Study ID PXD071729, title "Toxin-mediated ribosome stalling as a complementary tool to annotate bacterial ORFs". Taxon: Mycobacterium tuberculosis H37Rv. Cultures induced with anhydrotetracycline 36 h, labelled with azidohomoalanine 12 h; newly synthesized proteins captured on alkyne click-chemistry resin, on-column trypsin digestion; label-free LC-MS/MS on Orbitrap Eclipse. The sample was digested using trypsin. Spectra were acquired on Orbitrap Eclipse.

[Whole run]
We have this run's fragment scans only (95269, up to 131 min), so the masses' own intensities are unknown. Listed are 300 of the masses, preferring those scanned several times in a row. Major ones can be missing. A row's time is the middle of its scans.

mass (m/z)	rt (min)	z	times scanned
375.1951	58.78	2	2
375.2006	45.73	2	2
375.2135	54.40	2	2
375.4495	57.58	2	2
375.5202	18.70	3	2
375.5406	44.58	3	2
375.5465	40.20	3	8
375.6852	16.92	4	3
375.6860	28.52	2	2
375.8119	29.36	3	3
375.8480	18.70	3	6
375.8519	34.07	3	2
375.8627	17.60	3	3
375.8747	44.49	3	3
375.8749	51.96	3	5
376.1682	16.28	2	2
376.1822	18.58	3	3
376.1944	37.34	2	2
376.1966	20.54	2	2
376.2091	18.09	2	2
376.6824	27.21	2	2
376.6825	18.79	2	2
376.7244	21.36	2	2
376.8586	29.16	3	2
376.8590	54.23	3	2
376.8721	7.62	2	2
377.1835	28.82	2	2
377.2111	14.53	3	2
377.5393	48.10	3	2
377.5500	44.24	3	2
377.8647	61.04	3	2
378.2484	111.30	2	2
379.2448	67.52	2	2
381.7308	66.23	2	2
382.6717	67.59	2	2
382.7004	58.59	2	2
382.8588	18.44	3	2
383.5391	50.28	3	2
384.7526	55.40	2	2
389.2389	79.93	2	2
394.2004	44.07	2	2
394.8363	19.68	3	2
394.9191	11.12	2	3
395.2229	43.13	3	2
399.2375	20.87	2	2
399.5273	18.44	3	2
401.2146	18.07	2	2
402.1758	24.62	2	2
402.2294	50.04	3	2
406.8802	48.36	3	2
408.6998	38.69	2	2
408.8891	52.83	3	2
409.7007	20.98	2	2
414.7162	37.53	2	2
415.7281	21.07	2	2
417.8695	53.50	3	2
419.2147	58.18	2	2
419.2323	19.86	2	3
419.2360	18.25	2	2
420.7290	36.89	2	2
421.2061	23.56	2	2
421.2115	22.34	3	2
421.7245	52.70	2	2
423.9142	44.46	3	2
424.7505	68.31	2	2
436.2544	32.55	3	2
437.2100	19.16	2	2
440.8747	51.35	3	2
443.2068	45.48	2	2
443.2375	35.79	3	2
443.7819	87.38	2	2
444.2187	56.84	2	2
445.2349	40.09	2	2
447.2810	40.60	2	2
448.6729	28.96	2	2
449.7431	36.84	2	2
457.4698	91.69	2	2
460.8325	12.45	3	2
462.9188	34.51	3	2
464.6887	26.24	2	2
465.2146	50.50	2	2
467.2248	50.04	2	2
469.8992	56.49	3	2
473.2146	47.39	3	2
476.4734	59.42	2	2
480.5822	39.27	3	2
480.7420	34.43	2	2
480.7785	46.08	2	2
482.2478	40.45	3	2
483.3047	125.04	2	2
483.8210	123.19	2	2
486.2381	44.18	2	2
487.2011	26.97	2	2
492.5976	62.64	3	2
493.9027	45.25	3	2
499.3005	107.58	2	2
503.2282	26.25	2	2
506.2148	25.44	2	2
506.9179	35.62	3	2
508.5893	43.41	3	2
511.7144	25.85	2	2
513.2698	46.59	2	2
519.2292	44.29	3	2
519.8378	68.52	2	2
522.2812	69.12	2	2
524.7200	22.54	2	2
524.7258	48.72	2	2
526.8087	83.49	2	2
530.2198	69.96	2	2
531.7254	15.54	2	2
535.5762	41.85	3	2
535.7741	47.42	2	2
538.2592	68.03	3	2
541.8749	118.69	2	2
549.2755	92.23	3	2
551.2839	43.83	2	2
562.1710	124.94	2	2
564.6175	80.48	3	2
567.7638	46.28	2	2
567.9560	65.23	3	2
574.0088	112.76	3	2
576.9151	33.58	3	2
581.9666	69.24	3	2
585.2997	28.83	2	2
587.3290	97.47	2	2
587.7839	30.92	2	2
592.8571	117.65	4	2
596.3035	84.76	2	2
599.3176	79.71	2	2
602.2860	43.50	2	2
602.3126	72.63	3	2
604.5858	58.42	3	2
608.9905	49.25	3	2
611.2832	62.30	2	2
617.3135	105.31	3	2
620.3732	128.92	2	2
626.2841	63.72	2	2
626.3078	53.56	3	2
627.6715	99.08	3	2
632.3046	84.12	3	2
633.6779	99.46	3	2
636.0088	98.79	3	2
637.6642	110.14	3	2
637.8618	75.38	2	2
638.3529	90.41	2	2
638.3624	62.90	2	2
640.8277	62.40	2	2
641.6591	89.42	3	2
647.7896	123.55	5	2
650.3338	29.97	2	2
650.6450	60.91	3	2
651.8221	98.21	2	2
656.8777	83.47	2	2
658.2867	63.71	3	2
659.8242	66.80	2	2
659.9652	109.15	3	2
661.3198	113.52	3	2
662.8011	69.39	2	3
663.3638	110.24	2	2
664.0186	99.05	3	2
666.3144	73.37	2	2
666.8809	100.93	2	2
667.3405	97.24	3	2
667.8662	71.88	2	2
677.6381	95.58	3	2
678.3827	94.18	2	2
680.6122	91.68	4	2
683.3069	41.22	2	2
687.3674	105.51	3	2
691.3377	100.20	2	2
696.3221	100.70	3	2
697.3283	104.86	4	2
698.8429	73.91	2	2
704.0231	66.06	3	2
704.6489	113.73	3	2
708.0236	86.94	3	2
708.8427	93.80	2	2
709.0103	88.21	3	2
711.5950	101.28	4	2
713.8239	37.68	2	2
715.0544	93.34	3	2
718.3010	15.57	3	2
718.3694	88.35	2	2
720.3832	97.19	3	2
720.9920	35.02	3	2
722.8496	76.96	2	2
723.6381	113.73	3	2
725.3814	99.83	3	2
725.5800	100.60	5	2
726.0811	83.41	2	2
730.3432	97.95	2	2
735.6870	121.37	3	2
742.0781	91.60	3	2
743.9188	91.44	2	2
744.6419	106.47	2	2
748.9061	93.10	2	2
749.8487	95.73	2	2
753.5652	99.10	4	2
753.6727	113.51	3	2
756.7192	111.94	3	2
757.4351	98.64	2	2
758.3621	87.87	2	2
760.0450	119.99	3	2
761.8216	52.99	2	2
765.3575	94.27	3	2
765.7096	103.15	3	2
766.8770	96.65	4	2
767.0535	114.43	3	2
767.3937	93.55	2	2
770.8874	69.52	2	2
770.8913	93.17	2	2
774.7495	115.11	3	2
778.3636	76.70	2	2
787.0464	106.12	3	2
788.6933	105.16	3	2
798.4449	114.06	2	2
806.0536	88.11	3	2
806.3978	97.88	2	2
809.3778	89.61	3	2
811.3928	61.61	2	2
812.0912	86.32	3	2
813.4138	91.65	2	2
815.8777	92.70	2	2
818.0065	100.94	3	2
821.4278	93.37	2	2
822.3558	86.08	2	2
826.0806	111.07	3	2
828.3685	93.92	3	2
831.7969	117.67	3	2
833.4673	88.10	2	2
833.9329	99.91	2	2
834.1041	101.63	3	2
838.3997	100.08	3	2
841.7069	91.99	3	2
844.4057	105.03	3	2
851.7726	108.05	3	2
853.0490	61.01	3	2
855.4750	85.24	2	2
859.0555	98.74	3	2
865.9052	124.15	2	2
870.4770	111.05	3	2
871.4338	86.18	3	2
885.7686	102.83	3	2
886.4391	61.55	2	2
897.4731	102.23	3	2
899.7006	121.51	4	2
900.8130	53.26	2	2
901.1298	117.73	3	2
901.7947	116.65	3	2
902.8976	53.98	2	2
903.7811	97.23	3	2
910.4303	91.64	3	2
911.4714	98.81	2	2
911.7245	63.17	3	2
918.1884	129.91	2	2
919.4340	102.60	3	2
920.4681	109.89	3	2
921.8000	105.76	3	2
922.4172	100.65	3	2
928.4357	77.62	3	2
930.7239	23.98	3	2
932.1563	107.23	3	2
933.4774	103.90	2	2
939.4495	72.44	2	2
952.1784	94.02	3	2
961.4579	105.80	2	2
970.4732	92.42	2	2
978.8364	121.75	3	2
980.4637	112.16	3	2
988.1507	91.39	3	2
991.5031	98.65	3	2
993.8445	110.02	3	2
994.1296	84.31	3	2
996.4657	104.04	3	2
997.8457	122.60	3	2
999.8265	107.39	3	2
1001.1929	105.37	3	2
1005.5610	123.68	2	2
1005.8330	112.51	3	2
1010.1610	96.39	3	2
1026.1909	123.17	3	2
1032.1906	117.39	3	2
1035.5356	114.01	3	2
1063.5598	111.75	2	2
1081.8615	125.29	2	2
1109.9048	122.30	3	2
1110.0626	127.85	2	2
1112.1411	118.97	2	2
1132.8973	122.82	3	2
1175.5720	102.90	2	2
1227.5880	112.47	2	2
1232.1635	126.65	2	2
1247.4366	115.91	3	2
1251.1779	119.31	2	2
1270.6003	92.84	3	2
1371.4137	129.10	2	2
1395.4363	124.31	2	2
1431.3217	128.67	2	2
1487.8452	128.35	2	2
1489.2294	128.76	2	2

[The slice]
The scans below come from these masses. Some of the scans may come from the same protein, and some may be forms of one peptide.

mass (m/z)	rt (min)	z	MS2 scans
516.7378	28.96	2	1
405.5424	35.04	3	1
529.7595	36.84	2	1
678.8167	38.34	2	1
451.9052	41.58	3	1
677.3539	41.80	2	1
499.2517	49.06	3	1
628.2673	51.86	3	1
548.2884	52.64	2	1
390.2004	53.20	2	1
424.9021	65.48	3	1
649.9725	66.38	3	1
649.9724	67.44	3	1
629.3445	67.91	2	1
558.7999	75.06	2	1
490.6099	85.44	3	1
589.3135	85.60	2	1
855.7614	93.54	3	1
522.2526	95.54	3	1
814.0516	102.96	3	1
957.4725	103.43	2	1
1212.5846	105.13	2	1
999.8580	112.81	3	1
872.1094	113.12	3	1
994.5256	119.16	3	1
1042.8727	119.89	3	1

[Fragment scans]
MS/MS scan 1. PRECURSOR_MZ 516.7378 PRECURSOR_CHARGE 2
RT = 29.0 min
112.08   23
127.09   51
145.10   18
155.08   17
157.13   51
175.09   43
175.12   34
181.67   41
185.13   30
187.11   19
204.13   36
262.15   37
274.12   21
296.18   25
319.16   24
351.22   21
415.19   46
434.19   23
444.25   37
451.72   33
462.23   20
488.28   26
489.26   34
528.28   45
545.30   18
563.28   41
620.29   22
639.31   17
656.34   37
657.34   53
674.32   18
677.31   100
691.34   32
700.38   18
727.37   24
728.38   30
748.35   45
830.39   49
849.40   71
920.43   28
Peptide: AMAAEDPEAK (very likely)
From: Methionine synthase (metH, O33259)
Marked peaks:
112.08   23 ?
127.09   51 ?
145.10   18 ?
155.08   17 ?
157.13   51 ?
175.09   43 a2
175.12   34 ?
181.67   41 ?
185.13   30 ?
187.11   19 ?
204.13   36 ?
262.15   37 ?
274.12   21 b3
296.18   25 ?
319.16   24 ?
351.22   21 ?
415.19   46 ?
434.19   23 ?
444.25   37 y4
451.72   33 ?
462.23   20 ?
488.28   26 ?
489.26   34 ?
528.28   45 ?
545.30   18 ?
563.28   41 ?
620.29   22 ?
639.31   17 ?
656.34   37 ?
657.34   53 ?
674.32   18 ?
677.31   100 ?
691.34   32 ?
700.38   18 ?
727.37   24 ?
728.38   30 ?
748.35   45 ?
830.39   49 y8
849.40   71 ?
920.43   28 ?
Probable second peptide in the scan: REELQAQQTAESR (3+, m/z 515.93): y1 175.12, y2 262.15, b3 415.19, b4 528.28, y5 563.28, b5 656.34, y6 691.34, b6 727.37

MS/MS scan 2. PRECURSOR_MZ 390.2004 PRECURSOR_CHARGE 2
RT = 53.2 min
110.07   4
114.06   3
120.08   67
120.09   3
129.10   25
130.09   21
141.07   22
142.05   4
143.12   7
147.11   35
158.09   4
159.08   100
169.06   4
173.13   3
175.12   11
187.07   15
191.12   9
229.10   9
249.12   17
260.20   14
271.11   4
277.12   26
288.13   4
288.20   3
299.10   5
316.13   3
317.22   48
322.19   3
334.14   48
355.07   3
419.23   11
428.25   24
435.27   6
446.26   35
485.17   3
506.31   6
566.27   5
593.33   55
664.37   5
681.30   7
Peptide: DAFEGLK (near certain)
From: Methionine synthase (metH, O33259)
Marked peaks:
110.07   4 ?
114.06   3 ?
120.08   67 imm F
120.09   3 ?
129.10   25 y1-H2O
130.09   21 y1-NH3
141.07   22 ?
142.05   4 ?
143.12   7 ?
147.11   35 y1
158.09   4 ?
159.08   100 a2
169.06   4 b2-H2O
173.13   3 ?
175.12   11 ?
187.07   15 b2
191.12   9 ?
229.10   9 ?
249.12   17 internal FE-CO
260.20   14 y2
271.11   4 ?
277.12   26 internal FE
288.13   4 ?
288.20   3 ?
299.10   5 ?
316.13   3 b3-H2O
317.22   48 y3
322.19   3 ?
334.14   48 b3
355.07   3 ?
419.23   11 ?
428.25   24 y4-H2O
435.27   6 ?
446.26   35 y4
485.17   3 ?
506.31   6 ?
566.27   5 ?
593.33   55 y5
664.37   5 y6
681.30   7 ?

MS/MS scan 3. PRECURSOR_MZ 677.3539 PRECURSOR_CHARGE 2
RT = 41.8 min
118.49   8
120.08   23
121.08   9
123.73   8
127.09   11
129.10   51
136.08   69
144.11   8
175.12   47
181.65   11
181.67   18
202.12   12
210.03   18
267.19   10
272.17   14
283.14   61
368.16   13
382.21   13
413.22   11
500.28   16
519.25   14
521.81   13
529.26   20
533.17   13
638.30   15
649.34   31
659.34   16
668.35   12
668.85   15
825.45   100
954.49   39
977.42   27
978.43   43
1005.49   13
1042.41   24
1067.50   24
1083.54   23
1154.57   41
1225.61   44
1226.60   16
Peptide: KAAEEPVEVPER (near certain)
From: Methionine synthase (metH, O33259)
Marked peaks:
118.49   8 ?
120.08   23 ?
121.08   9 ?
123.73   8 ?
127.09   11 ?
129.10   51 ?
136.08   69 ?
144.11   8 ?
175.12   47 y1
181.65   11 ?
181.67   18 ?
202.12   12 ?
210.03   18 ?
267.19   10 ?
272.17   14 ?
283.14   61 ?
368.16   13 ?
382.21   13 b4-H2O
413.22   11 y7^2+
500.28   16 y4
519.25   14 ?
521.81   13 ?
529.26   20 b5
533.17   13 ?
638.30   15 ?
649.34   31 ?
659.34   16 ?
668.35   12 precursor-H2O^2+
668.85   15 precursor-NH3^2+
825.45   100 y7
954.49   39 y8
977.42   27 ?
978.43   43 ?
1005.49   13 ?
1042.41   24 ?
1067.50   24 ?
1083.54   23 y9
1154.57   41 y10
1225.61   44 y11
1226.60   16 ?

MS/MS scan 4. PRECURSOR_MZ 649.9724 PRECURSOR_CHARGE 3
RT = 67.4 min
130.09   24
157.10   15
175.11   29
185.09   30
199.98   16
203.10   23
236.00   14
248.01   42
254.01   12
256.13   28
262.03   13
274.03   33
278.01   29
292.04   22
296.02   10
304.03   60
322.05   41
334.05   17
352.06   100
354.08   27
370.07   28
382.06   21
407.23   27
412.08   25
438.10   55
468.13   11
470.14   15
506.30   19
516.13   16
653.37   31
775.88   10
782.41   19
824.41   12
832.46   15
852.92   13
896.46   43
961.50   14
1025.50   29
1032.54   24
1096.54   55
Peptide: GGEGPSYEDLVETEGRPR (toss-up)
From: Methionine synthase (metH, O33259), if the peptide is right
Marked peaks:
130.09   24 ?
157.10   15 ?
175.11   29 ?
185.09   30 ?
199.98   16 ?
203.10   23 ?
236.00   14 ?
248.01   42 ?
254.01   12 ?
256.13   28 ?
262.03   13 ?
274.03   33 ?
278.01   29 ?
292.04   22 ?
296.02   10 ?
304.03   60 ?
322.05   41 ?
334.05   17 ?
352.06   100 ?
354.08   27 ?
370.07   28 ?
382.06   21 ?
407.23   27 ?
412.08   25 ?
438.10   55 ?
468.13   11 ?
470.14   15 ?
506.30   19 ?
516.13   16 ?
653.37   31 ?
775.88   10 y13^2+
782.41   19 ?
824.41   12 y14^2+
832.46   15 ?
852.92   13 y15^2+
896.46   43 ?
961.50   14 ?
1025.50   29 ?
1032.54   24 ?
1096.54   55 ?
Probable second peptide in the scan: TTAENEFVM(+15.99)LK (2+, m/z 649.82): b2 203.10, y3 407.23, y4 506.30, y5 653.37, y6 782.41, y7 896.46, y8 1025.50, y9 1096.54

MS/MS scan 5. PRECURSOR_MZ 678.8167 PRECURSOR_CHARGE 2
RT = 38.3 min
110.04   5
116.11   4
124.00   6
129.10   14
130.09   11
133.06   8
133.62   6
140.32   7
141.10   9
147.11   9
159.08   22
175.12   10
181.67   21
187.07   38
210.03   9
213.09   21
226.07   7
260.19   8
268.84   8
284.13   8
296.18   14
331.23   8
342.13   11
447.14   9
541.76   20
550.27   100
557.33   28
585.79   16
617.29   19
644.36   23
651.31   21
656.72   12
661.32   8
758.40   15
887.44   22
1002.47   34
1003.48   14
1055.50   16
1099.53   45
Peptide: GEAPDENSPEAIK (near certain)
From: Methionine synthase (metH, O33259)
Marked peaks:
110.04   5 ?
116.11   4 ?
124.00   6 ?
129.10   14 y1-H2O
130.09   11 y1-NH3
133.06   8 ?
133.62   6 ?
140.32   7 ?
141.10   9 ?
147.11   9 y1
159.08   22 a2
175.12   10 ?
181.67   21 ?
187.07   38 b2
210.03   9 ?
213.09   21 internal PD
226.07   7 ?
260.19   8 y2
268.84   8 ?
284.13   8 internal APD
296.18   14 ?
331.23   8 y3
342.13   11 internal PDE
447.14   9 ?
541.76   20 y10-NH3^2+
550.27   100 y10^2+
557.33   28 y5
585.79   16 y11^2+
617.29   19 ?
644.36   23 y6
651.31   21 ?
656.72   12 ?
661.32   8 ?
758.40   15 y7
887.44   22 y8
1002.47   34 y9
1003.48   14 ?
1055.50   16 ?
1099.53   45 y10

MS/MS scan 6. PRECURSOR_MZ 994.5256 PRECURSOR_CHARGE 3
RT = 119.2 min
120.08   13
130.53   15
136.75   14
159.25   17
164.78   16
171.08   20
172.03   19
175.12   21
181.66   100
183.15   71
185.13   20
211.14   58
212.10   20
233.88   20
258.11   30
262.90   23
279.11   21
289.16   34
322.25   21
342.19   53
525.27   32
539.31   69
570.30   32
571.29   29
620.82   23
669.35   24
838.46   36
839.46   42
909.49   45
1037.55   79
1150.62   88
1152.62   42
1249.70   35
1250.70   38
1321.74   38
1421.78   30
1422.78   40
Peptide: LATSSTLPIMLDSTETAVLQAGLEHLGGR (very likely)
From: Methionine synthase (metH, O33259)
Marked peaks:
120.08   13 ?
130.53   15 ?
136.75   14 ?
159.25   17 ?
164.78   16 ?
171.08   20 ?
172.03   19 ?
175.12   21 y1
181.66   100 ?
183.15   71 ?
185.13   20 b2
211.14   58 ?
212.10   20 ?
233.88   20 ?
258.11   30 ?
262.90   23 ?
279.11   21 ?
289.16   34 y3
322.25   21 ?
342.19   53 internal PIM
525.27   32 ?
539.31   69 y5
570.30   32 internal PIMLD
571.29   29 ?
620.82   23 ?
669.35   24 ?
838.46   36 y8
839.46   42 ?
909.49   45 y9
1037.55   79 y10
1150.62   88 y11
1152.62   42 ?
1249.70   35 y12
1250.70   38 y12 isotope
1321.74   38 ?
1421.78   30 y14
1422.78   40 y14 isotope

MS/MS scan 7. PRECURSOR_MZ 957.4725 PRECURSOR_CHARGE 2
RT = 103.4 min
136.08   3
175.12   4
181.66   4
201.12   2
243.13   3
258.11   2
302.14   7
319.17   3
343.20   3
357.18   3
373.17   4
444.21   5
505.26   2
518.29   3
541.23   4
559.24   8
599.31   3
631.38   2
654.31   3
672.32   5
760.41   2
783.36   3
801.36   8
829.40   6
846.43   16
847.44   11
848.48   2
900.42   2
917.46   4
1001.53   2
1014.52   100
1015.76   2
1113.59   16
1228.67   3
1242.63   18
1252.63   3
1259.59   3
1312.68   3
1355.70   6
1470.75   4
Peptide: SDVAADIEVPAPPFWGSR (near certain)
From: Methionine synthase (metH, O33259)
Marked peaks:
136.08   3 ?
175.12   4 y1
181.66   4 ?
201.12   2 ?
243.13   3 internal IE
258.11   2 internal AAD
302.14   7 b3
319.17   3 y3
343.20   3 ?
357.18   3 internal DVAA
373.17   4 b4
444.21   5 b5
505.26   2 ?
518.29   3 ?
541.23   4 b6-H2O
559.24   8 b6
599.31   3 ?
631.38   2 ?
654.31   3 b7-H2O
672.32   5 b7
760.41   2 ?
783.36   3 b8-H2O
801.36   8 b8
829.40   6 y7-NH3
846.43   16 y7
847.44   11 y16-H2O^2+
848.48   2 ?
900.42   2 b9
917.46   4 y8
1001.53   2 ?
1014.52   100 y9
1015.76   2 ?
1113.59   16 y10
1228.67   3 ?
1242.63   18 y11
1252.63   3 ?
1259.59   3 ?
1312.68   3 ?
1355.70   6 ?
1470.75   4 y13

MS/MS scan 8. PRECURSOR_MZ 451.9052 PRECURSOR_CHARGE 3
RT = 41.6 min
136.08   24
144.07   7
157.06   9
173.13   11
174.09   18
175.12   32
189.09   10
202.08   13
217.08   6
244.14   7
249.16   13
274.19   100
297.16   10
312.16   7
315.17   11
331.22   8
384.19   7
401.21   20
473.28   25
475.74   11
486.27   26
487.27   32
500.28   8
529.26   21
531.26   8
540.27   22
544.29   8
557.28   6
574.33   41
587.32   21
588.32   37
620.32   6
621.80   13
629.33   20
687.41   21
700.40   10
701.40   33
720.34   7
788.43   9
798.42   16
The same neutral mass as scan 3, in a different charge state and at about the same time. Recurring here: that scan's b5, y1 and y4.
Peptide: KAAEEPVEVPER (very likely)
From: Methionine synthase (metH, O33259)
Marked peaks:
136.08   24 ?
144.07   7 ?
157.06   9 ?
173.13   11 ?
174.09   18 ?
175.12   32 y1
189.09   10 ?
202.08   13 ?
217.08   6 ?
244.14   7 ?
249.16   13 ?
274.19   100 ?
297.16   10 ?
312.16   7 ?
315.17   11 y5^2+
331.22   8 ?
384.19   7 y3-NH3
401.21   20 y3
473.28   25 ?
475.74   11 ?
486.27   26 ?
487.27   32 ?
500.28   8 y4
529.26   21 b5
531.26   8 ?
540.27   22 ?
544.29   8 ?
557.28   6 ?
574.33   41 ?
587.32   21 ?
588.32   37 ?
620.32   6 ?
621.80   13 ?
629.33   20 y5
687.41   21 ?
700.40   10 ?
701.40   33 ?
720.34   7 ?
788.43   9 ?
798.42   16 ?

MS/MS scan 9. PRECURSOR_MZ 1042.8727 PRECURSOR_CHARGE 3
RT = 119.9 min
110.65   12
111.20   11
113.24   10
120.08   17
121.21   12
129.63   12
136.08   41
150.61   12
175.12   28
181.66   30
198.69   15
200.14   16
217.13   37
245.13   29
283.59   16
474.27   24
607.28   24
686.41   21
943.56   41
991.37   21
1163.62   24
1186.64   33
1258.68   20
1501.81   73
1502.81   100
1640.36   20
Peptide: QVSYEPSVSSLYTAIPFAQDASVLVIGER (very likely)
From: Methionine synthase (metH, O33259)
Marked peaks:
110.65   12 ?
111.20   11 ?
113.24   10 ?
120.08   17 imm F
121.21   12 ?
129.63   12 ?
136.08   41 imm Y
150.61   12 ?
175.12   28 y1
181.66   30 ?
198.69   15 ?
200.14   16 a2
217.13   37 internal PF-CO
245.13   29 internal PF
283.59   16 ?
474.27   24 y4
607.28   24 b5
686.41   21 y6
943.56   41 y9
991.37   21 ?
1163.62   24 ?
1186.64   33 y11
1258.68   20 ?
1501.81   73 y14
1502.81   100 y14 isotope
1640.36   20 ?

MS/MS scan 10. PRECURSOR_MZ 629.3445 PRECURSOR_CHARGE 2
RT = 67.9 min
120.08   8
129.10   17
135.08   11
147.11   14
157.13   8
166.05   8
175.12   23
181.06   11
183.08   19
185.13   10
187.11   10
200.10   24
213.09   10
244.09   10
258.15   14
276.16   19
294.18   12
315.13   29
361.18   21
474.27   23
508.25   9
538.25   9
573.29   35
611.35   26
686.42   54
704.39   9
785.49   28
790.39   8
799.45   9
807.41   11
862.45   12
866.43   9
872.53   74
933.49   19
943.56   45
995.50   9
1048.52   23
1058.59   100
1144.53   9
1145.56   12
Against scan 9, this peptide measures about 1868.92 Da lighter. Recurring here: scan 9's y1, y4, y6 and y9.
Peptide: AQDASVLVIGER (near certain)
From: Methionine synthase (metH, O33259)
Marked peaks:
120.08   8 ?
129.10   17 ?
135.08   11 ?
147.11   14 ?
157.13   8 ?
166.05   8 ?
175.12   23 y1
181.06   11 ?
183.08   19 b2-NH3
185.13   10 ?
187.11   10 internal SV
200.10   24 b2
213.09   10 ?
244.09   10 internal QD
258.15   14 internal ASV
276.16   19 ?
294.18   12 ?
315.13   29 b3
361.18   21 y3
474.27   23 y4
508.25   9 ?
538.25   9 ?
573.29   35 ?
611.35   26 ?
686.42   54 y6
704.39   9 ?
785.49   28 y7
790.39   8 ?
799.45   9 ?
807.41   11 ?
862.45   12 ?
866.43   9 ?
872.53   74 y8
933.49   19 ?
943.56   45 y9
995.50   9 ?
1048.52   23 ?
1058.59   100 y10
1144.53   9 ?
1145.56   12 ?

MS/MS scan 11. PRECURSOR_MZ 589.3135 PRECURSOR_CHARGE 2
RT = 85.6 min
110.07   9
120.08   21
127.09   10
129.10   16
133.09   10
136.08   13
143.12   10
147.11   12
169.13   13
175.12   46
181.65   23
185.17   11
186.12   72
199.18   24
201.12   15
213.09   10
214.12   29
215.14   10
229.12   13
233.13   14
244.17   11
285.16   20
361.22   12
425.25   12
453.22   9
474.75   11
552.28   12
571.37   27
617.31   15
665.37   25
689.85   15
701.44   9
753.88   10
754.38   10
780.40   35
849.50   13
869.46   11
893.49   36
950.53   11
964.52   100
Peptide: NVALDLVYDR (near certain)
From: Methionine synthase (metH, O33259)
Marked peaks:
110.07   9 ?
120.08   21 ?
127.09   10 ?
129.10   16 ?
133.09   10 ?
136.08   13 imm Y
143.12   10 ?
147.11   12 ?
169.13   13 ?
175.12   46 y1
181.65   23 ?
185.17   11 ?
186.12   72 a2
199.18   24 ?
201.12   15 internal LD-CO
213.09   10 ?
214.12   29 b2
215.14   10 ?
229.12   13 internal LD
233.13   14 ?
244.17   11 ?
285.16   20 b3
361.22   12 ?
425.25   12 ?
453.22   9 y3
474.75   11 ?
552.28   12 y4
571.37   27 ?
617.31   15 ?
665.37   25 y5
689.85   15 ?
701.44   9 ?
753.88   10 ?
754.38   10 ?
780.40   35 y6
849.50   13 ?
869.46   11 ?
893.49   36 y7
950.53   11 ?
964.52   100 y8

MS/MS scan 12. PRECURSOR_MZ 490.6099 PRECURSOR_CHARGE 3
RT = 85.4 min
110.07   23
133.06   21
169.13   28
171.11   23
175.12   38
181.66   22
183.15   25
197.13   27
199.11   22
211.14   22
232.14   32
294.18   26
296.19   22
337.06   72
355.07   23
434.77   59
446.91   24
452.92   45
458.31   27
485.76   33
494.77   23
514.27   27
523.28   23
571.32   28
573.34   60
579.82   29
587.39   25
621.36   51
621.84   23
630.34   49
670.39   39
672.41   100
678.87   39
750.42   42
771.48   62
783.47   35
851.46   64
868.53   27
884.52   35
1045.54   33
Peptide: LPTLGHTEYAVIR (near certain)
From: Methionine synthase (metH, O33259)
Marked peaks:
110.07   23 imm H
133.06   21 ?
169.13   28 ?
171.11   23 internal LG
175.12   38 y1
181.66   22 ?
183.15   25 a2
197.13   27 ?
199.11   22 internal PT
211.14   22 b2
232.14   32 ?
294.18   26 b3-H2O
296.19   22 ?
337.06   72 ?
355.07   23 ?
434.77   59 ?
446.91   24 ?
452.92   45 y12^3+
458.31   27 y4
485.76   33 y8-H2O^2+
494.77   23 y8^2+
514.27   27 y9-H2O^2+
523.28   23 y9^2+
571.32   28 ?
573.34   60 ?
579.82   29 y10^2+
587.39   25 ?
621.36   51 ?
621.84   23 ?
630.34   49 y11^2+
670.39   39 ?
672.41   100 ?
678.87   39 y12^2+
750.42   42 y6
771.48   62 ?
783.47   35 ?
851.46   64 y7
868.53   27 ?
884.52   35 ?
1045.54   33 y9

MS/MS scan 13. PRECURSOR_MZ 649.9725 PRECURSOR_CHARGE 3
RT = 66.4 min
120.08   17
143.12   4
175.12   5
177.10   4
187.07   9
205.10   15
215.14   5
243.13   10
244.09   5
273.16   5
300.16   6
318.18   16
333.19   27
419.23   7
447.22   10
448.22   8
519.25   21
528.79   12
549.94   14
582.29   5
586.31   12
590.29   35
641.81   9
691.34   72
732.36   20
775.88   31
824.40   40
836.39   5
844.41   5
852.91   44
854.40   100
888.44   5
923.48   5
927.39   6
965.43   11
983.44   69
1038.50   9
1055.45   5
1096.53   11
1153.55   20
Peptide: GGEGPSYEDLVETEGRPR (very likely)
From: Methionine synthase (metH, O33259)
Marked peaks:
120.08   17 ?
143.12   4 ?
175.12   5 y1
177.10   4 ?
187.07   9 ?
205.10   15 ?
215.14   5 ?
243.13   10 ?
244.09   5 b3
273.16   5 ?
300.16   6 ?
318.18   16 ?
333.19   27 ?
419.23   7 ?
447.22   10 ?
448.22   8 ?
519.25   21 ?
528.79   12 y9^2+
549.94   14 ?
582.29   5 ?
586.31   12 y10^2+
590.29   35 ?
641.81   9 ?
691.34   72 ?
732.36   20 y12^2+
775.88   31 y13^2+
824.40   40 y14^2+
836.39   5 ?
844.41   5 ?
852.91   44 y15^2+
854.40   100 ?
888.44   5 ?
923.48   5 ?
927.39   6 ?
965.43   11 ?
983.44   69 ?
1038.50   9 ?
1055.45   5 ?
1096.53   11 ?
1153.55   20 ?
Probable second peptide in the scan: FGLEYTAADGTR (2+, m/z 650.81): b2 205.10, b3 318.18, y3 333.19, b4 447.22, y4 448.22, y5 519.25, y6 590.29, y7 691.34, y8 854.40, y9 983.44, y10 1096.53, y11 1153.55

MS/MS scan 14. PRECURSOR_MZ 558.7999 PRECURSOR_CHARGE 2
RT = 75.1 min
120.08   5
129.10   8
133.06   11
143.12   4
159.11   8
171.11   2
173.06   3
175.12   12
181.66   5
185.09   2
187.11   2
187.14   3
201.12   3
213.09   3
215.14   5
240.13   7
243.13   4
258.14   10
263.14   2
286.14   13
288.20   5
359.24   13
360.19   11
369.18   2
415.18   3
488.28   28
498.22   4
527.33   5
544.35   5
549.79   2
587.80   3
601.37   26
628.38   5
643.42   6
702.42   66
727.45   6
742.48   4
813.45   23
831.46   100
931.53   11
Peptide: DGIETIEAIR (near certain)
From: Methionine synthase (metH, O33259)
Marked peaks:
120.08   5 ?
129.10   8 ?
133.06   11 ?
143.12   4 internal GI-CO
159.11   8 ?
171.11   2 internal GI
173.06   3 b2
175.12   12 y1
181.66   5 ?
185.09   2 ?
187.11   2 ?
187.14   3 internal TI-CO
201.12   3 ?
213.09   3 ?
215.14   5 internal TI
240.13   7 ?
243.13   4 internal IE
258.14   10 a3
263.14   2 ?
286.14   13 b3
288.20   5 y2
359.24   13 y3
360.19   11 ?
369.18   2 ?
415.18   3 b4
488.28   28 y4
498.22   4 b5-H2O
527.33   5 ?
544.35   5 ?
549.79   2 precursor-H2O^2+
587.80   3 ?
601.37   26 y5
628.38   5 ?
643.42   6 ?
702.42   66 y6
727.45   6 ?
742.48   4 ?
813.45   23 y7-H2O
831.46   100 y7
931.53   11 ?

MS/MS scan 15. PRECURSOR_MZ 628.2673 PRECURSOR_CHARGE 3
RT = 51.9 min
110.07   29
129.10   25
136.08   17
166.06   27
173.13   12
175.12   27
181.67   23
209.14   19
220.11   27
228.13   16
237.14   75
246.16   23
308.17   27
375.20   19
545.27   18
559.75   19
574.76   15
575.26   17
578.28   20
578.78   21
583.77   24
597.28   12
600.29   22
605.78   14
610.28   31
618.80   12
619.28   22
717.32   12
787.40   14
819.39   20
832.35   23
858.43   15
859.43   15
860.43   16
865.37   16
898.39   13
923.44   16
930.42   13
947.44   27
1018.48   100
Peptide: C(+57.02)AINSVNYEDGDGPESR (very likely)
From: Methionine synthase (metH, O33259)
Marked peaks:
110.07   29 ?
129.10   25 ?
136.08   17 imm Y
166.06   27 ?
173.13   12 ?
175.12   27 y1
181.67   23 ?
209.14   19 ?
220.11   27 ?
228.13   16 ?
237.14   75 ?
246.16   23 ?
308.17   27 ?
375.20   19 ?
545.27   18 y5
559.75   19 ?
574.76   15 ?
575.26   17 ?
578.28   20 ?
578.78   21 ?
583.77   24 ?
597.28   12 ?
600.29   22 ?
605.78   14 ?
610.28   31 ?
618.80   12 ?
619.28   22 ?
717.32   12 y7
787.40   14 ?
819.39   20 ?
832.35   23 y8
858.43   15 ?
859.43   15 ?
860.43   16 ?
865.37   16 ?
898.39   13 ?
923.44   16 ?
930.42   13 ?
947.44   27 ?
1018.48   100 ?

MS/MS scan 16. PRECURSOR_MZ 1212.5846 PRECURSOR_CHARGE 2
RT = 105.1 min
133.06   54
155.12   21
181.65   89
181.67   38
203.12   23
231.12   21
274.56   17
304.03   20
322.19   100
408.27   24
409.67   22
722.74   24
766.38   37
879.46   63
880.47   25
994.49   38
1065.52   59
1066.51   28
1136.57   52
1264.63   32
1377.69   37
Peptide: VMVGDGAMGTQLQAADLTLDDFR (very likely)
From: Methionine synthase (metH, O33259)
Marked peaks:
133.06   54 ?
155.12   21 ?
181.65   89 ?
181.67   38 ?
203.12   23 a2
231.12   21 b2
274.56   17 ?
304.03   20 ?
322.19   100 y2
408.27   24 ?
409.67   22 ?
722.74   24 ?
766.38   37 y6
879.46   63 y7
880.47   25 ?
994.49   38 y8
1065.52   59 y9
1066.51   28 ?
1136.57   52 y10
1264.63   32 y11
1377.69   37 y12

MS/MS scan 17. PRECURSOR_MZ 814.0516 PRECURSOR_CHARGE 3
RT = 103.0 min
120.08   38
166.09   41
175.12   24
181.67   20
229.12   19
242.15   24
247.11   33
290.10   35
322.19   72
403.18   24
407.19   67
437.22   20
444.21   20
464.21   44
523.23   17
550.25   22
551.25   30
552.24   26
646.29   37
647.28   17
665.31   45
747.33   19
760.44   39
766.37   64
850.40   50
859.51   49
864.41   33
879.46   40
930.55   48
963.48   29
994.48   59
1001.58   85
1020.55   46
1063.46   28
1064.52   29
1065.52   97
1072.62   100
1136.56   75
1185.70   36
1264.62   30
Relative to scan 16, this peptide measures about 15.98 Da heavier. Recurring here: that scan's y2, y6, y7, y8, y9, y10 and y11.
Peptide: VM(+15.99)VGDGAMGTQLQAADLTLDDFR (near certain)
From: Methionine synthase (metH, O33259)
Marked peaks:
120.08   38 imm F
166.09   41 ?
175.12   24 y1
181.67   20 ?
229.12   19 ?
242.15   24 ?
247.11   33 b2
290.10   35 ?
322.19   72 y2
403.18   24 ?
407.19   67 ?
437.22   20 y3
444.21   20 ?
464.21   44 ?
523.23   17 ?
550.25   22 ?
551.25   30 ?
552.24   26 y4
646.29   37 b7
647.28   17 ?
665.31   45 ?
747.33   19 ?
760.44   39 ?
766.37   64 y6
850.40   50 ?
859.51   49 ?
864.41   33 ?
879.46   40 y7
930.55   48 ?
963.48   29 ?
994.48   59 y8
1001.58   85 ?
1020.55   46 ?
1063.46   28 b11
1064.52   29 ?
1065.52   97 y9
1072.62   100 ?
1136.56   75 y10
1185.70   36 ?
1264.62   30 y11
Probable second peptide in the scan: LDSQLAAAVMGIQAIK (2+, m/z 814.96): b2 229.12, b4 444.21, y7 760.44, y8 859.51, y9 930.55, y10 1001.58, y11 1072.62, y12 1185.70

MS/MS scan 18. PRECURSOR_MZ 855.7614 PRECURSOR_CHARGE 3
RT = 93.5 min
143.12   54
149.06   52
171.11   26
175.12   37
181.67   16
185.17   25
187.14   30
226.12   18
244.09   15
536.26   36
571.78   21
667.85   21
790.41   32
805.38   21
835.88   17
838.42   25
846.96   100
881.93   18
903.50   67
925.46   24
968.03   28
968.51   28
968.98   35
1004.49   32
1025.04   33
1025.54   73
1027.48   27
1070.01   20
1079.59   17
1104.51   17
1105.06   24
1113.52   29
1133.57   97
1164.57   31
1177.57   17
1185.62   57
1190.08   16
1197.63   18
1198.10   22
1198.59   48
Peptide: GLEGC(+57.02)NEILNETRPDVLETIHR (very likely)
From: Methionine synthase (metH, O33259)
Marked peaks:
143.12   54 a2
149.06   52 ?
171.11   26 b2
175.12   37 y1
181.67   16 ?
185.17   25 ?
187.14   30 ?
226.12   18 ?
244.09   15 internal NE
536.26   36 ?
571.78   21 ?
667.85   21 ?
790.41   32 y13^2+
805.38   21 ?
835.88   17 ?
838.42   25 ?
846.96   100 y14^2+
881.93   18 ?
903.50   67 y15^2+
925.46   24 ?
968.03   28 y16^2+
968.51   28 ?
968.98   35 ?
1004.49   32 ?
1025.04   33 y17^2+
1025.54   73 y17^2+ isotope
1027.48   27 ?
1070.01   20 ?
1079.59   17 y9
1104.51   17 ?
1105.06   24 y18^2+
1113.52   29 ?
1133.57   97 y19^2+
1164.57   31 ?
1177.57   17 ?
1185.62   57 ?
1190.08   16 ?
1197.63   18 ?
1198.10   22 y20^2+
1198.59   48 ?

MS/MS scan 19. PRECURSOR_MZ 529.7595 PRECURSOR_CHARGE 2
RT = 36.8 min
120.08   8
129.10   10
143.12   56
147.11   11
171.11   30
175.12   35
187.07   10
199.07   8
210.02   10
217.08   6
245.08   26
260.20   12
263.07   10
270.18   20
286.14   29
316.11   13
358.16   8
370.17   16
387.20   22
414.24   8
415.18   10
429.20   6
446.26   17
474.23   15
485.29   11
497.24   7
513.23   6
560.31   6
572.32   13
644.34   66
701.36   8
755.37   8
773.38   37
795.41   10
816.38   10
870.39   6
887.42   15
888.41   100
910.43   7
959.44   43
Peptide: VADELGSPDR (near certain)
From: Methionine synthase (metH, O33259)
Marked peaks:
120.08   8 ?
129.10   10 ?
143.12   56 a2
147.11   11 ?
171.11   30 b2
175.12   35 y1
187.07   10 internal AD
199.07   8 ?
210.02   10 ?
217.08   6 internal DE-CO
245.08   26 internal DE
260.20   12 ?
263.07   10 ?
270.18   20 ?
286.14   29 b3
316.11   13 internal ADE
358.16   8 internal DEL
370.17   16 y3-NH3
387.20   22 y3
414.24   8 ?
415.18   10 b4
429.20   6 internal ADEL
446.26   17 ?
474.23   15 y4
485.29   11 ?
497.24   7 ?
513.23   6 y5-H2O
560.31   6 ?
572.32   13 ?
644.34   66 y6
701.36   8 ?
755.37   8 y7-H2O
773.38   37 y7
795.41   10 ?
816.38   10 ?
870.39   6 y8-H2O
887.42   15 ?
888.41   100 y8
910.43   7 ?
959.44   43 y9
Probable second peptide in the scan: GIADESPAAAR (2+, m/z 529.27): y5 485.29, y6 572.32, y7 701.36, y8 816.38, y9 887.42

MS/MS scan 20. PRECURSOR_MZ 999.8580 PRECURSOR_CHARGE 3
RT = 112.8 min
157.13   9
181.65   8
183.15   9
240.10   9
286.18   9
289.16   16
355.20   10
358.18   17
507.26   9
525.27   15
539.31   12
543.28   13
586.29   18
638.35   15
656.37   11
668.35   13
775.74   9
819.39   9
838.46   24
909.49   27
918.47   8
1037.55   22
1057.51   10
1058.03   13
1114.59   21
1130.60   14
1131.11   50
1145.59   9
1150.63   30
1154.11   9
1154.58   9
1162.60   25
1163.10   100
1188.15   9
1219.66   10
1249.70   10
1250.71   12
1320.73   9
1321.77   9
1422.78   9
Relative to scan 6, this peptide measures about 16.00 Da heavier. Recurring here: that scan's y3, y5, y8, y9, y10, y11 and y12.
Peptide: LATSSTLPIM(+15.99)LDSTETAVLQAGLEHLGGR (very likely)
From: Methionine synthase (metH, O33259)
Marked peaks:
157.13   9 a2
181.65   8 ?
183.15   9 ?
240.10   9 ?
286.18   9 b3
289.16   16 y3
355.20   10 b4-H2O
358.18   17 internal PIM(+15.99)
507.26   9 ?
525.27   15 ?
539.31   12 y5
543.28   13 b6-H2O
586.29   18 internal PIM(+15.99)LD
638.35   15 ?
656.37   11 b7-H2O
668.35   13 y6
775.74   9 ?
819.39   9 ?
838.46   24 y8
909.49   27 y9
918.47   8 y18-H2O^2+
1037.55   22 y10
1057.51   10 y20^2+
1058.03   13 ?
1114.59   21 ?
1130.60   14 y22-CH4SO^2+
1131.11   50 ?
1145.59   9 ?
1150.63   30 y11
1154.11   9 ?
1154.58   9 ?
1162.60   25 y22^2+
1163.10   100 ?
1188.15   9 ?
1219.66   10 ?
1249.70   10 y12
1250.71   12 y12 isotope
1320.73   9 y13
1321.77   9 ?
1422.78   9 ?

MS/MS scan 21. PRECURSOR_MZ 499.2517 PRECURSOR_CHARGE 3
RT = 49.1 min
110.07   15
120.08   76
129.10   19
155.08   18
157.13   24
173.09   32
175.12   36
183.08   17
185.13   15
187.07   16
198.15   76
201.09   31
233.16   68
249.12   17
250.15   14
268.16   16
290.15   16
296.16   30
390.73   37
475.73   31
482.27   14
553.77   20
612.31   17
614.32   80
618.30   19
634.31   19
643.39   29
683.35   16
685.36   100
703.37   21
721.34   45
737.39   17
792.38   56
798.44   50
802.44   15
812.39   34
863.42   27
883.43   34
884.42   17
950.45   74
Peptide: LFEGVSAASSKEDR (near certain)
From: Methionine synthase (metH, O33259)
Marked peaks:
110.07   15 ?
120.08   76 imm F
129.10   19 ?
155.08   18 ?
157.13   24 ?
173.09   32 ?
175.12   36 y1
183.08   17 ?
185.13   15 ?
187.07   16 ?
198.15   76 ?
201.09   31 ?
233.16   68 a2
249.12   17 ?
250.15   14 ?
268.16   16 ?
290.15   16 y2
296.16   30 ?
390.73   37 ?
475.73   31 y9^2+
482.27   14 ?
553.77   20 y11^2+
612.31   17 ?
614.32   80 ?
618.30   19 y12^2+
634.31   19 y5
643.39   29 ?
683.35   16 ?
685.36   100 ?
703.37   21 ?
721.34   45 y6
737.39   17 ?
792.38   56 y7
798.44   50 ?
802.44   15 ?
812.39   34 ?
863.42   27 y8
883.43   34 ?
884.42   17 ?
950.45   74 y9

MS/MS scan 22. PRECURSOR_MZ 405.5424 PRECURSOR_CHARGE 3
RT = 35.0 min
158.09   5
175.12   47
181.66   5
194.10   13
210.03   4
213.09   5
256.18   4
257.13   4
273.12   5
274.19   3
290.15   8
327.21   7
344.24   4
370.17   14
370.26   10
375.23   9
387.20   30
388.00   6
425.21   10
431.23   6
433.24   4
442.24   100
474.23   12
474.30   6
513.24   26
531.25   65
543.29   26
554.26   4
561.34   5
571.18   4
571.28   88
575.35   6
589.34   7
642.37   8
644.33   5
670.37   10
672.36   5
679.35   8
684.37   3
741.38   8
Relative to scan 19, this peptide measures about 156.10 Da heavier. Recurring here: scan 19's y1, y3, y4 and y6. Moved by the same mass: scan 19's b2 to 327.21 (b3 here), b3 to 442.24 (b4 here), b4 to 571.28 (b5 here).
Peptide: RVADELGSPDR (near certain)
From: Methionine synthase (metH, O33259)
Marked peaks:
158.09   5 y1-NH3
175.12   47 y1
181.66   5 ?
194.10   13 y3^2+
210.03   4 ?
213.09   5 internal PD
256.18   4 b2
257.13   4 y5-H2O^2+
273.12   5 y2-NH3
274.19   3 ?
290.15   8 y2
327.21   7 b3
344.24   4 ?
370.17   14 y3-NH3
370.26   10 ?
375.23   9 ?
387.20   30 y3
388.00   6 ?
425.21   10 b4-NH3
431.23   6 ?
433.24   4 ?
442.24   100 b4
474.23   12 y4
474.30   6 ?
513.24   26 y5-H2O
531.25   65 y5
543.29   26 a5
554.26   4 b5-NH3
561.34   5 ?
571.18   4 ?
571.28   88 b5
575.35   6 ?
589.34   7 ?
642.37   8 ?
644.33   5 y6
670.37   10 ?
672.36   5 ?
679.35   8 ?
684.37   3 b6
741.38   8 b7

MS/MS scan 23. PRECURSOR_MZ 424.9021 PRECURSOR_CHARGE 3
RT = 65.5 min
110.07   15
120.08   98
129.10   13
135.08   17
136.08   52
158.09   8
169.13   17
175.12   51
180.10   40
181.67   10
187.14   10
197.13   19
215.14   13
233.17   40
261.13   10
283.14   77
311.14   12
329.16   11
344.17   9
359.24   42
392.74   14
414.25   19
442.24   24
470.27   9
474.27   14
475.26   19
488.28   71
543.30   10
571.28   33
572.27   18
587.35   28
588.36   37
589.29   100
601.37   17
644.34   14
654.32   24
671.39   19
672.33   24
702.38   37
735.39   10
Against scan 14, the neutral mass is about 156.10 Da heavier. The peaks in common include that scan's y1, y3, y4 and y5. Moved by the same mass: scan 14's b2 to 329.16 (b3 here), b3 to 442.24 (b4 here), b4 to 571.28 (b5 here).
Peptide: RDGIETIEAIR (near certain)
From: Methionine synthase (metH, O33259)
Marked peaks:
110.07   15 ?
120.08   98 ?
129.10   13 ?
135.08   17 ?
136.08   52 ?
158.09   8 y1-NH3
169.13   17 ?
175.12   51 y1
180.10   40 ?
181.67   10 ?
187.14   10 ?
197.13   19 ?
215.14   13 ?
233.17   40 ?
261.13   10 ?
283.14   77 ?
311.14   12 ?
329.16   11 b3
344.17   9 ?
359.24   42 y3
392.74   14 ?
414.25   19 a4
442.24   24 b4
470.27   9 y4-H2O
474.27   14 ?
475.26   19 ?
488.28   71 y4
543.30   10 ?
571.28   33 b5
572.27   18 ?
587.35   28 ?
588.36   37 ?
589.29   100 ?
601.37   17 y5
644.34   14 a6
654.32   24 b6-H2O
671.39   19 ?
672.33   24 b6
702.38   37 ?
735.39   10 ?

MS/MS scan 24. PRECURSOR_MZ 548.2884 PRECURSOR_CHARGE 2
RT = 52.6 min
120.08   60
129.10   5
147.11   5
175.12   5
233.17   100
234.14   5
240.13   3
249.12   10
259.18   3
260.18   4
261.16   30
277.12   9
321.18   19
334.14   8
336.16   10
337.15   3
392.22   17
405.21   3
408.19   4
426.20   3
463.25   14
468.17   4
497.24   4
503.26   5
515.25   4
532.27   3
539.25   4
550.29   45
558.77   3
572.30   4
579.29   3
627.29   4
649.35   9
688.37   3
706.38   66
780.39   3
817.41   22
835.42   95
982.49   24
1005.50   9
Relative to scan 21, this peptide measures about 400.17 Da lighter. Shifted by that mass: that scan's y6 to 321.18 (y3 here), y7 to 392.22 (y4 here), y8 to 463.25 (y5 here), y9 to 550.29 (y6 here).
Peptide: LFEGVSAASSK (near certain)
From: Methionine synthase (metH, O33259)
Marked peaks:
120.08   60 imm F
129.10   5 y1-H2O
147.11   5 y1
175.12   5 ?
233.17   100 a2
234.14   5 y2
240.13   3 ?
249.12   10 internal FE-CO
259.18   3 ?
260.18   4 ?
261.16   30 b2
277.12   9 internal FE
321.18   19 y3
334.14   8 internal FEG
336.16   10 ?
337.15   3 ?
392.22   17 y4
405.21   3 ?
408.19   4 ?
426.20   3 ?
463.25   14 y5
468.17   4 ?
497.24   4 ?
503.26   5 ?
515.25   4 ?
532.27   3 y6-H2O
539.25   4 ?
550.29   45 y6
558.77   3 ?
572.30   4 ?
579.29   3 ?
627.29   4 ?
649.35   9 y7
688.37   3 y8-H2O
706.38   66 y8
780.39   3 ?
817.41   22 y9-H2O
835.42   95 y9
982.49   24 y10
1005.50   9 ?

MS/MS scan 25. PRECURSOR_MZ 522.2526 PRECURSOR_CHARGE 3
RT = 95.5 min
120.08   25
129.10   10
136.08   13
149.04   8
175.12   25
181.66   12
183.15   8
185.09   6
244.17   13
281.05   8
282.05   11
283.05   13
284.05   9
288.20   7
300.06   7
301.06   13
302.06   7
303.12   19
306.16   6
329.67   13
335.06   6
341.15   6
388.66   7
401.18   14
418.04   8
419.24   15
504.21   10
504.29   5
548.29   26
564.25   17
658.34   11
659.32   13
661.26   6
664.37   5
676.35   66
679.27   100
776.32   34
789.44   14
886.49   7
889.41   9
Peptide: REDYDPLQELMR (near certain)
From: Methionine synthase (metH, O33259)
Marked peaks:
120.08   25 ?
129.10   10 ?
136.08   13 imm Y
149.04   8 ?
175.12   25 y1
181.66   12 ?
183.15   8 ?
185.09   6 ?
244.17   13 ?
281.05   8 ?
282.05   11 ?
283.05   13 ?
284.05   9 ?
288.20   7 ?
300.06   7 ?
301.06   13 ?
302.06   7 ?
303.12   19 ?
306.16   6 y2
329.67   13 y5-H2O^2+
335.06   6 ?
341.15   6 ?
388.66   7 b6^2+
401.18   14 b3
418.04   8 ?
419.24   15 y3
504.21   10 ?
504.29   5 ?
548.29   26 y4
564.25   17 b4
658.34   11 y5-H2O
659.32   13 y5-NH3
661.26   6 b5-H2O
664.37   5 ?
676.35   66 y5
679.27   100 b5
776.32   34 b6
789.44   14 y6
886.49   7 y7
889.41   9 b7

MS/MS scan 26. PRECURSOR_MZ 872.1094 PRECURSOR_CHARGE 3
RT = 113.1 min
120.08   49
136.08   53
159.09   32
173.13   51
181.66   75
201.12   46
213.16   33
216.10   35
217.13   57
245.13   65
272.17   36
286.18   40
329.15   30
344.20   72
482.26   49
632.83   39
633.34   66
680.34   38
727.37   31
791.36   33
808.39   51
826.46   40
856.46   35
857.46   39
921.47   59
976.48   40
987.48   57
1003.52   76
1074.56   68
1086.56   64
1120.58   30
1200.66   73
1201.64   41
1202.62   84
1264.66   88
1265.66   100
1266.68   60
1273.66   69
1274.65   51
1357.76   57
Peptide: TVGELFGSGQMQLPFVLQSAEVM(+15.99)K via the M+2 peak (very likely)
From: Methionine synthase (metH, O33259)
Marked peaks:
120.08   49 imm F
136.08   53 ?
159.09   32 ?
173.13   51 a2
181.66   75 ?
201.12   46 b2
213.16   33 ?
216.10   35 ?
217.13   57 ?
245.13   65 ?
272.17   36 ?
286.18   40 ?
329.15   30 ?
344.20   72 internal PFV
482.26   49 b5-H2O
632.83   39 y11^2+
633.34   66 y11^2+ isotope
680.34   38 y6
727.37   31 ?
791.36   33 y7-NH3
808.39   51 y7
826.46   40 ?
856.46   35 ?
857.46   39 ?
921.47   59 y8
976.48   40 b10
987.48   57 ?
1003.52   76 y9-NH3
1074.56   68 ?
1086.56   64 ?
1120.58   30 ?
1200.66   73 ?
1201.64   41 ?
1202.62   84 ?
1264.66   88 y11
1265.66   100 y11 isotope
1266.68   60 ?
1273.66   69 ?
1274.65   51 ?
1357.76   57 ?

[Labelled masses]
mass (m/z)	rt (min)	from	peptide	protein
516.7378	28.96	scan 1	AMAAEDPEAK	metH
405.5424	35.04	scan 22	RVADELGSPDR	metH
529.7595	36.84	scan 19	VADELGSPDR	metH
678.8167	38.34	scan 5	GEAPDENSPEAIK	metH
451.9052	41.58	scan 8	KAAEEPVEVPER	metH
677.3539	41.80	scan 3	KAAEEPVEVPER	metH
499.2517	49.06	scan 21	LFEGVSAASSKEDR	metH
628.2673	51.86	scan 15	C(+57.02)AINSVNYEDGDGPESR	metH
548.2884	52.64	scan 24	LFEGVSAASSK	metH
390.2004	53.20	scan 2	DAFEGLK	metH
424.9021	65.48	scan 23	RDGIETIEAIR	metH
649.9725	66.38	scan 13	GGEGPSYEDLVETEGRPR	metH
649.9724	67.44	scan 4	GGEGPSYEDLVETEGRPR (uncertain)	metH, if the peptide is right
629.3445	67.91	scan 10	AQDASVLVIGER	metH
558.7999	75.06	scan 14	DGIETIEAIR	metH
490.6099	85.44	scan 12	LPTLGHTEYAVIR	metH
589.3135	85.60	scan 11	NVALDLVYDR	metH
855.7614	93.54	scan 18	GLEGC(+57.02)NEILNETRPDVLETIHR	metH
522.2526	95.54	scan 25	REDYDPLQELMR	metH
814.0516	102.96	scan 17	VM(+15.99)VGDGAMGTQLQAADLTLDDFR	metH
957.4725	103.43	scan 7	SDVAADIEVPAPPFWGSR	metH
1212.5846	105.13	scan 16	VMVGDGAMGTQLQAADLTLDDFR	metH
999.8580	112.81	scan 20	LATSSTLPIM(+15.99)LDSTETAVLQAGLEHLGGR	metH
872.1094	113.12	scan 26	TVGELFGSGQMQLPFVLQSAEVM(+15.99)K via the M+2 peak	metH
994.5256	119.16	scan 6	LATSSTLPIMLDSTETAVLQAGLEHLGGR	metH
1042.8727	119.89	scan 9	QVSYEPSVSSLYTAIPFAQDASVLVIGER	metH

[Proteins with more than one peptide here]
- Scans 1, 2, 3, 5, 6, 7, 8, 9, 10, 11, 12, 13, 14, 15, 16, 17, 18, 19, 20, 21, 22, 23, 24, 25 and 26: 22 peptides of Methionine synthase (metH, O33259). These scans cover residues 21-65, 109-119, 133-145, 321-349, 407-452, 524-534, 599-608, 610-635, 687-710, 844-850, 861-873, 896-925, 956-973 and 1114-1123 of its 1192 residues. Scan 4 may belong here too.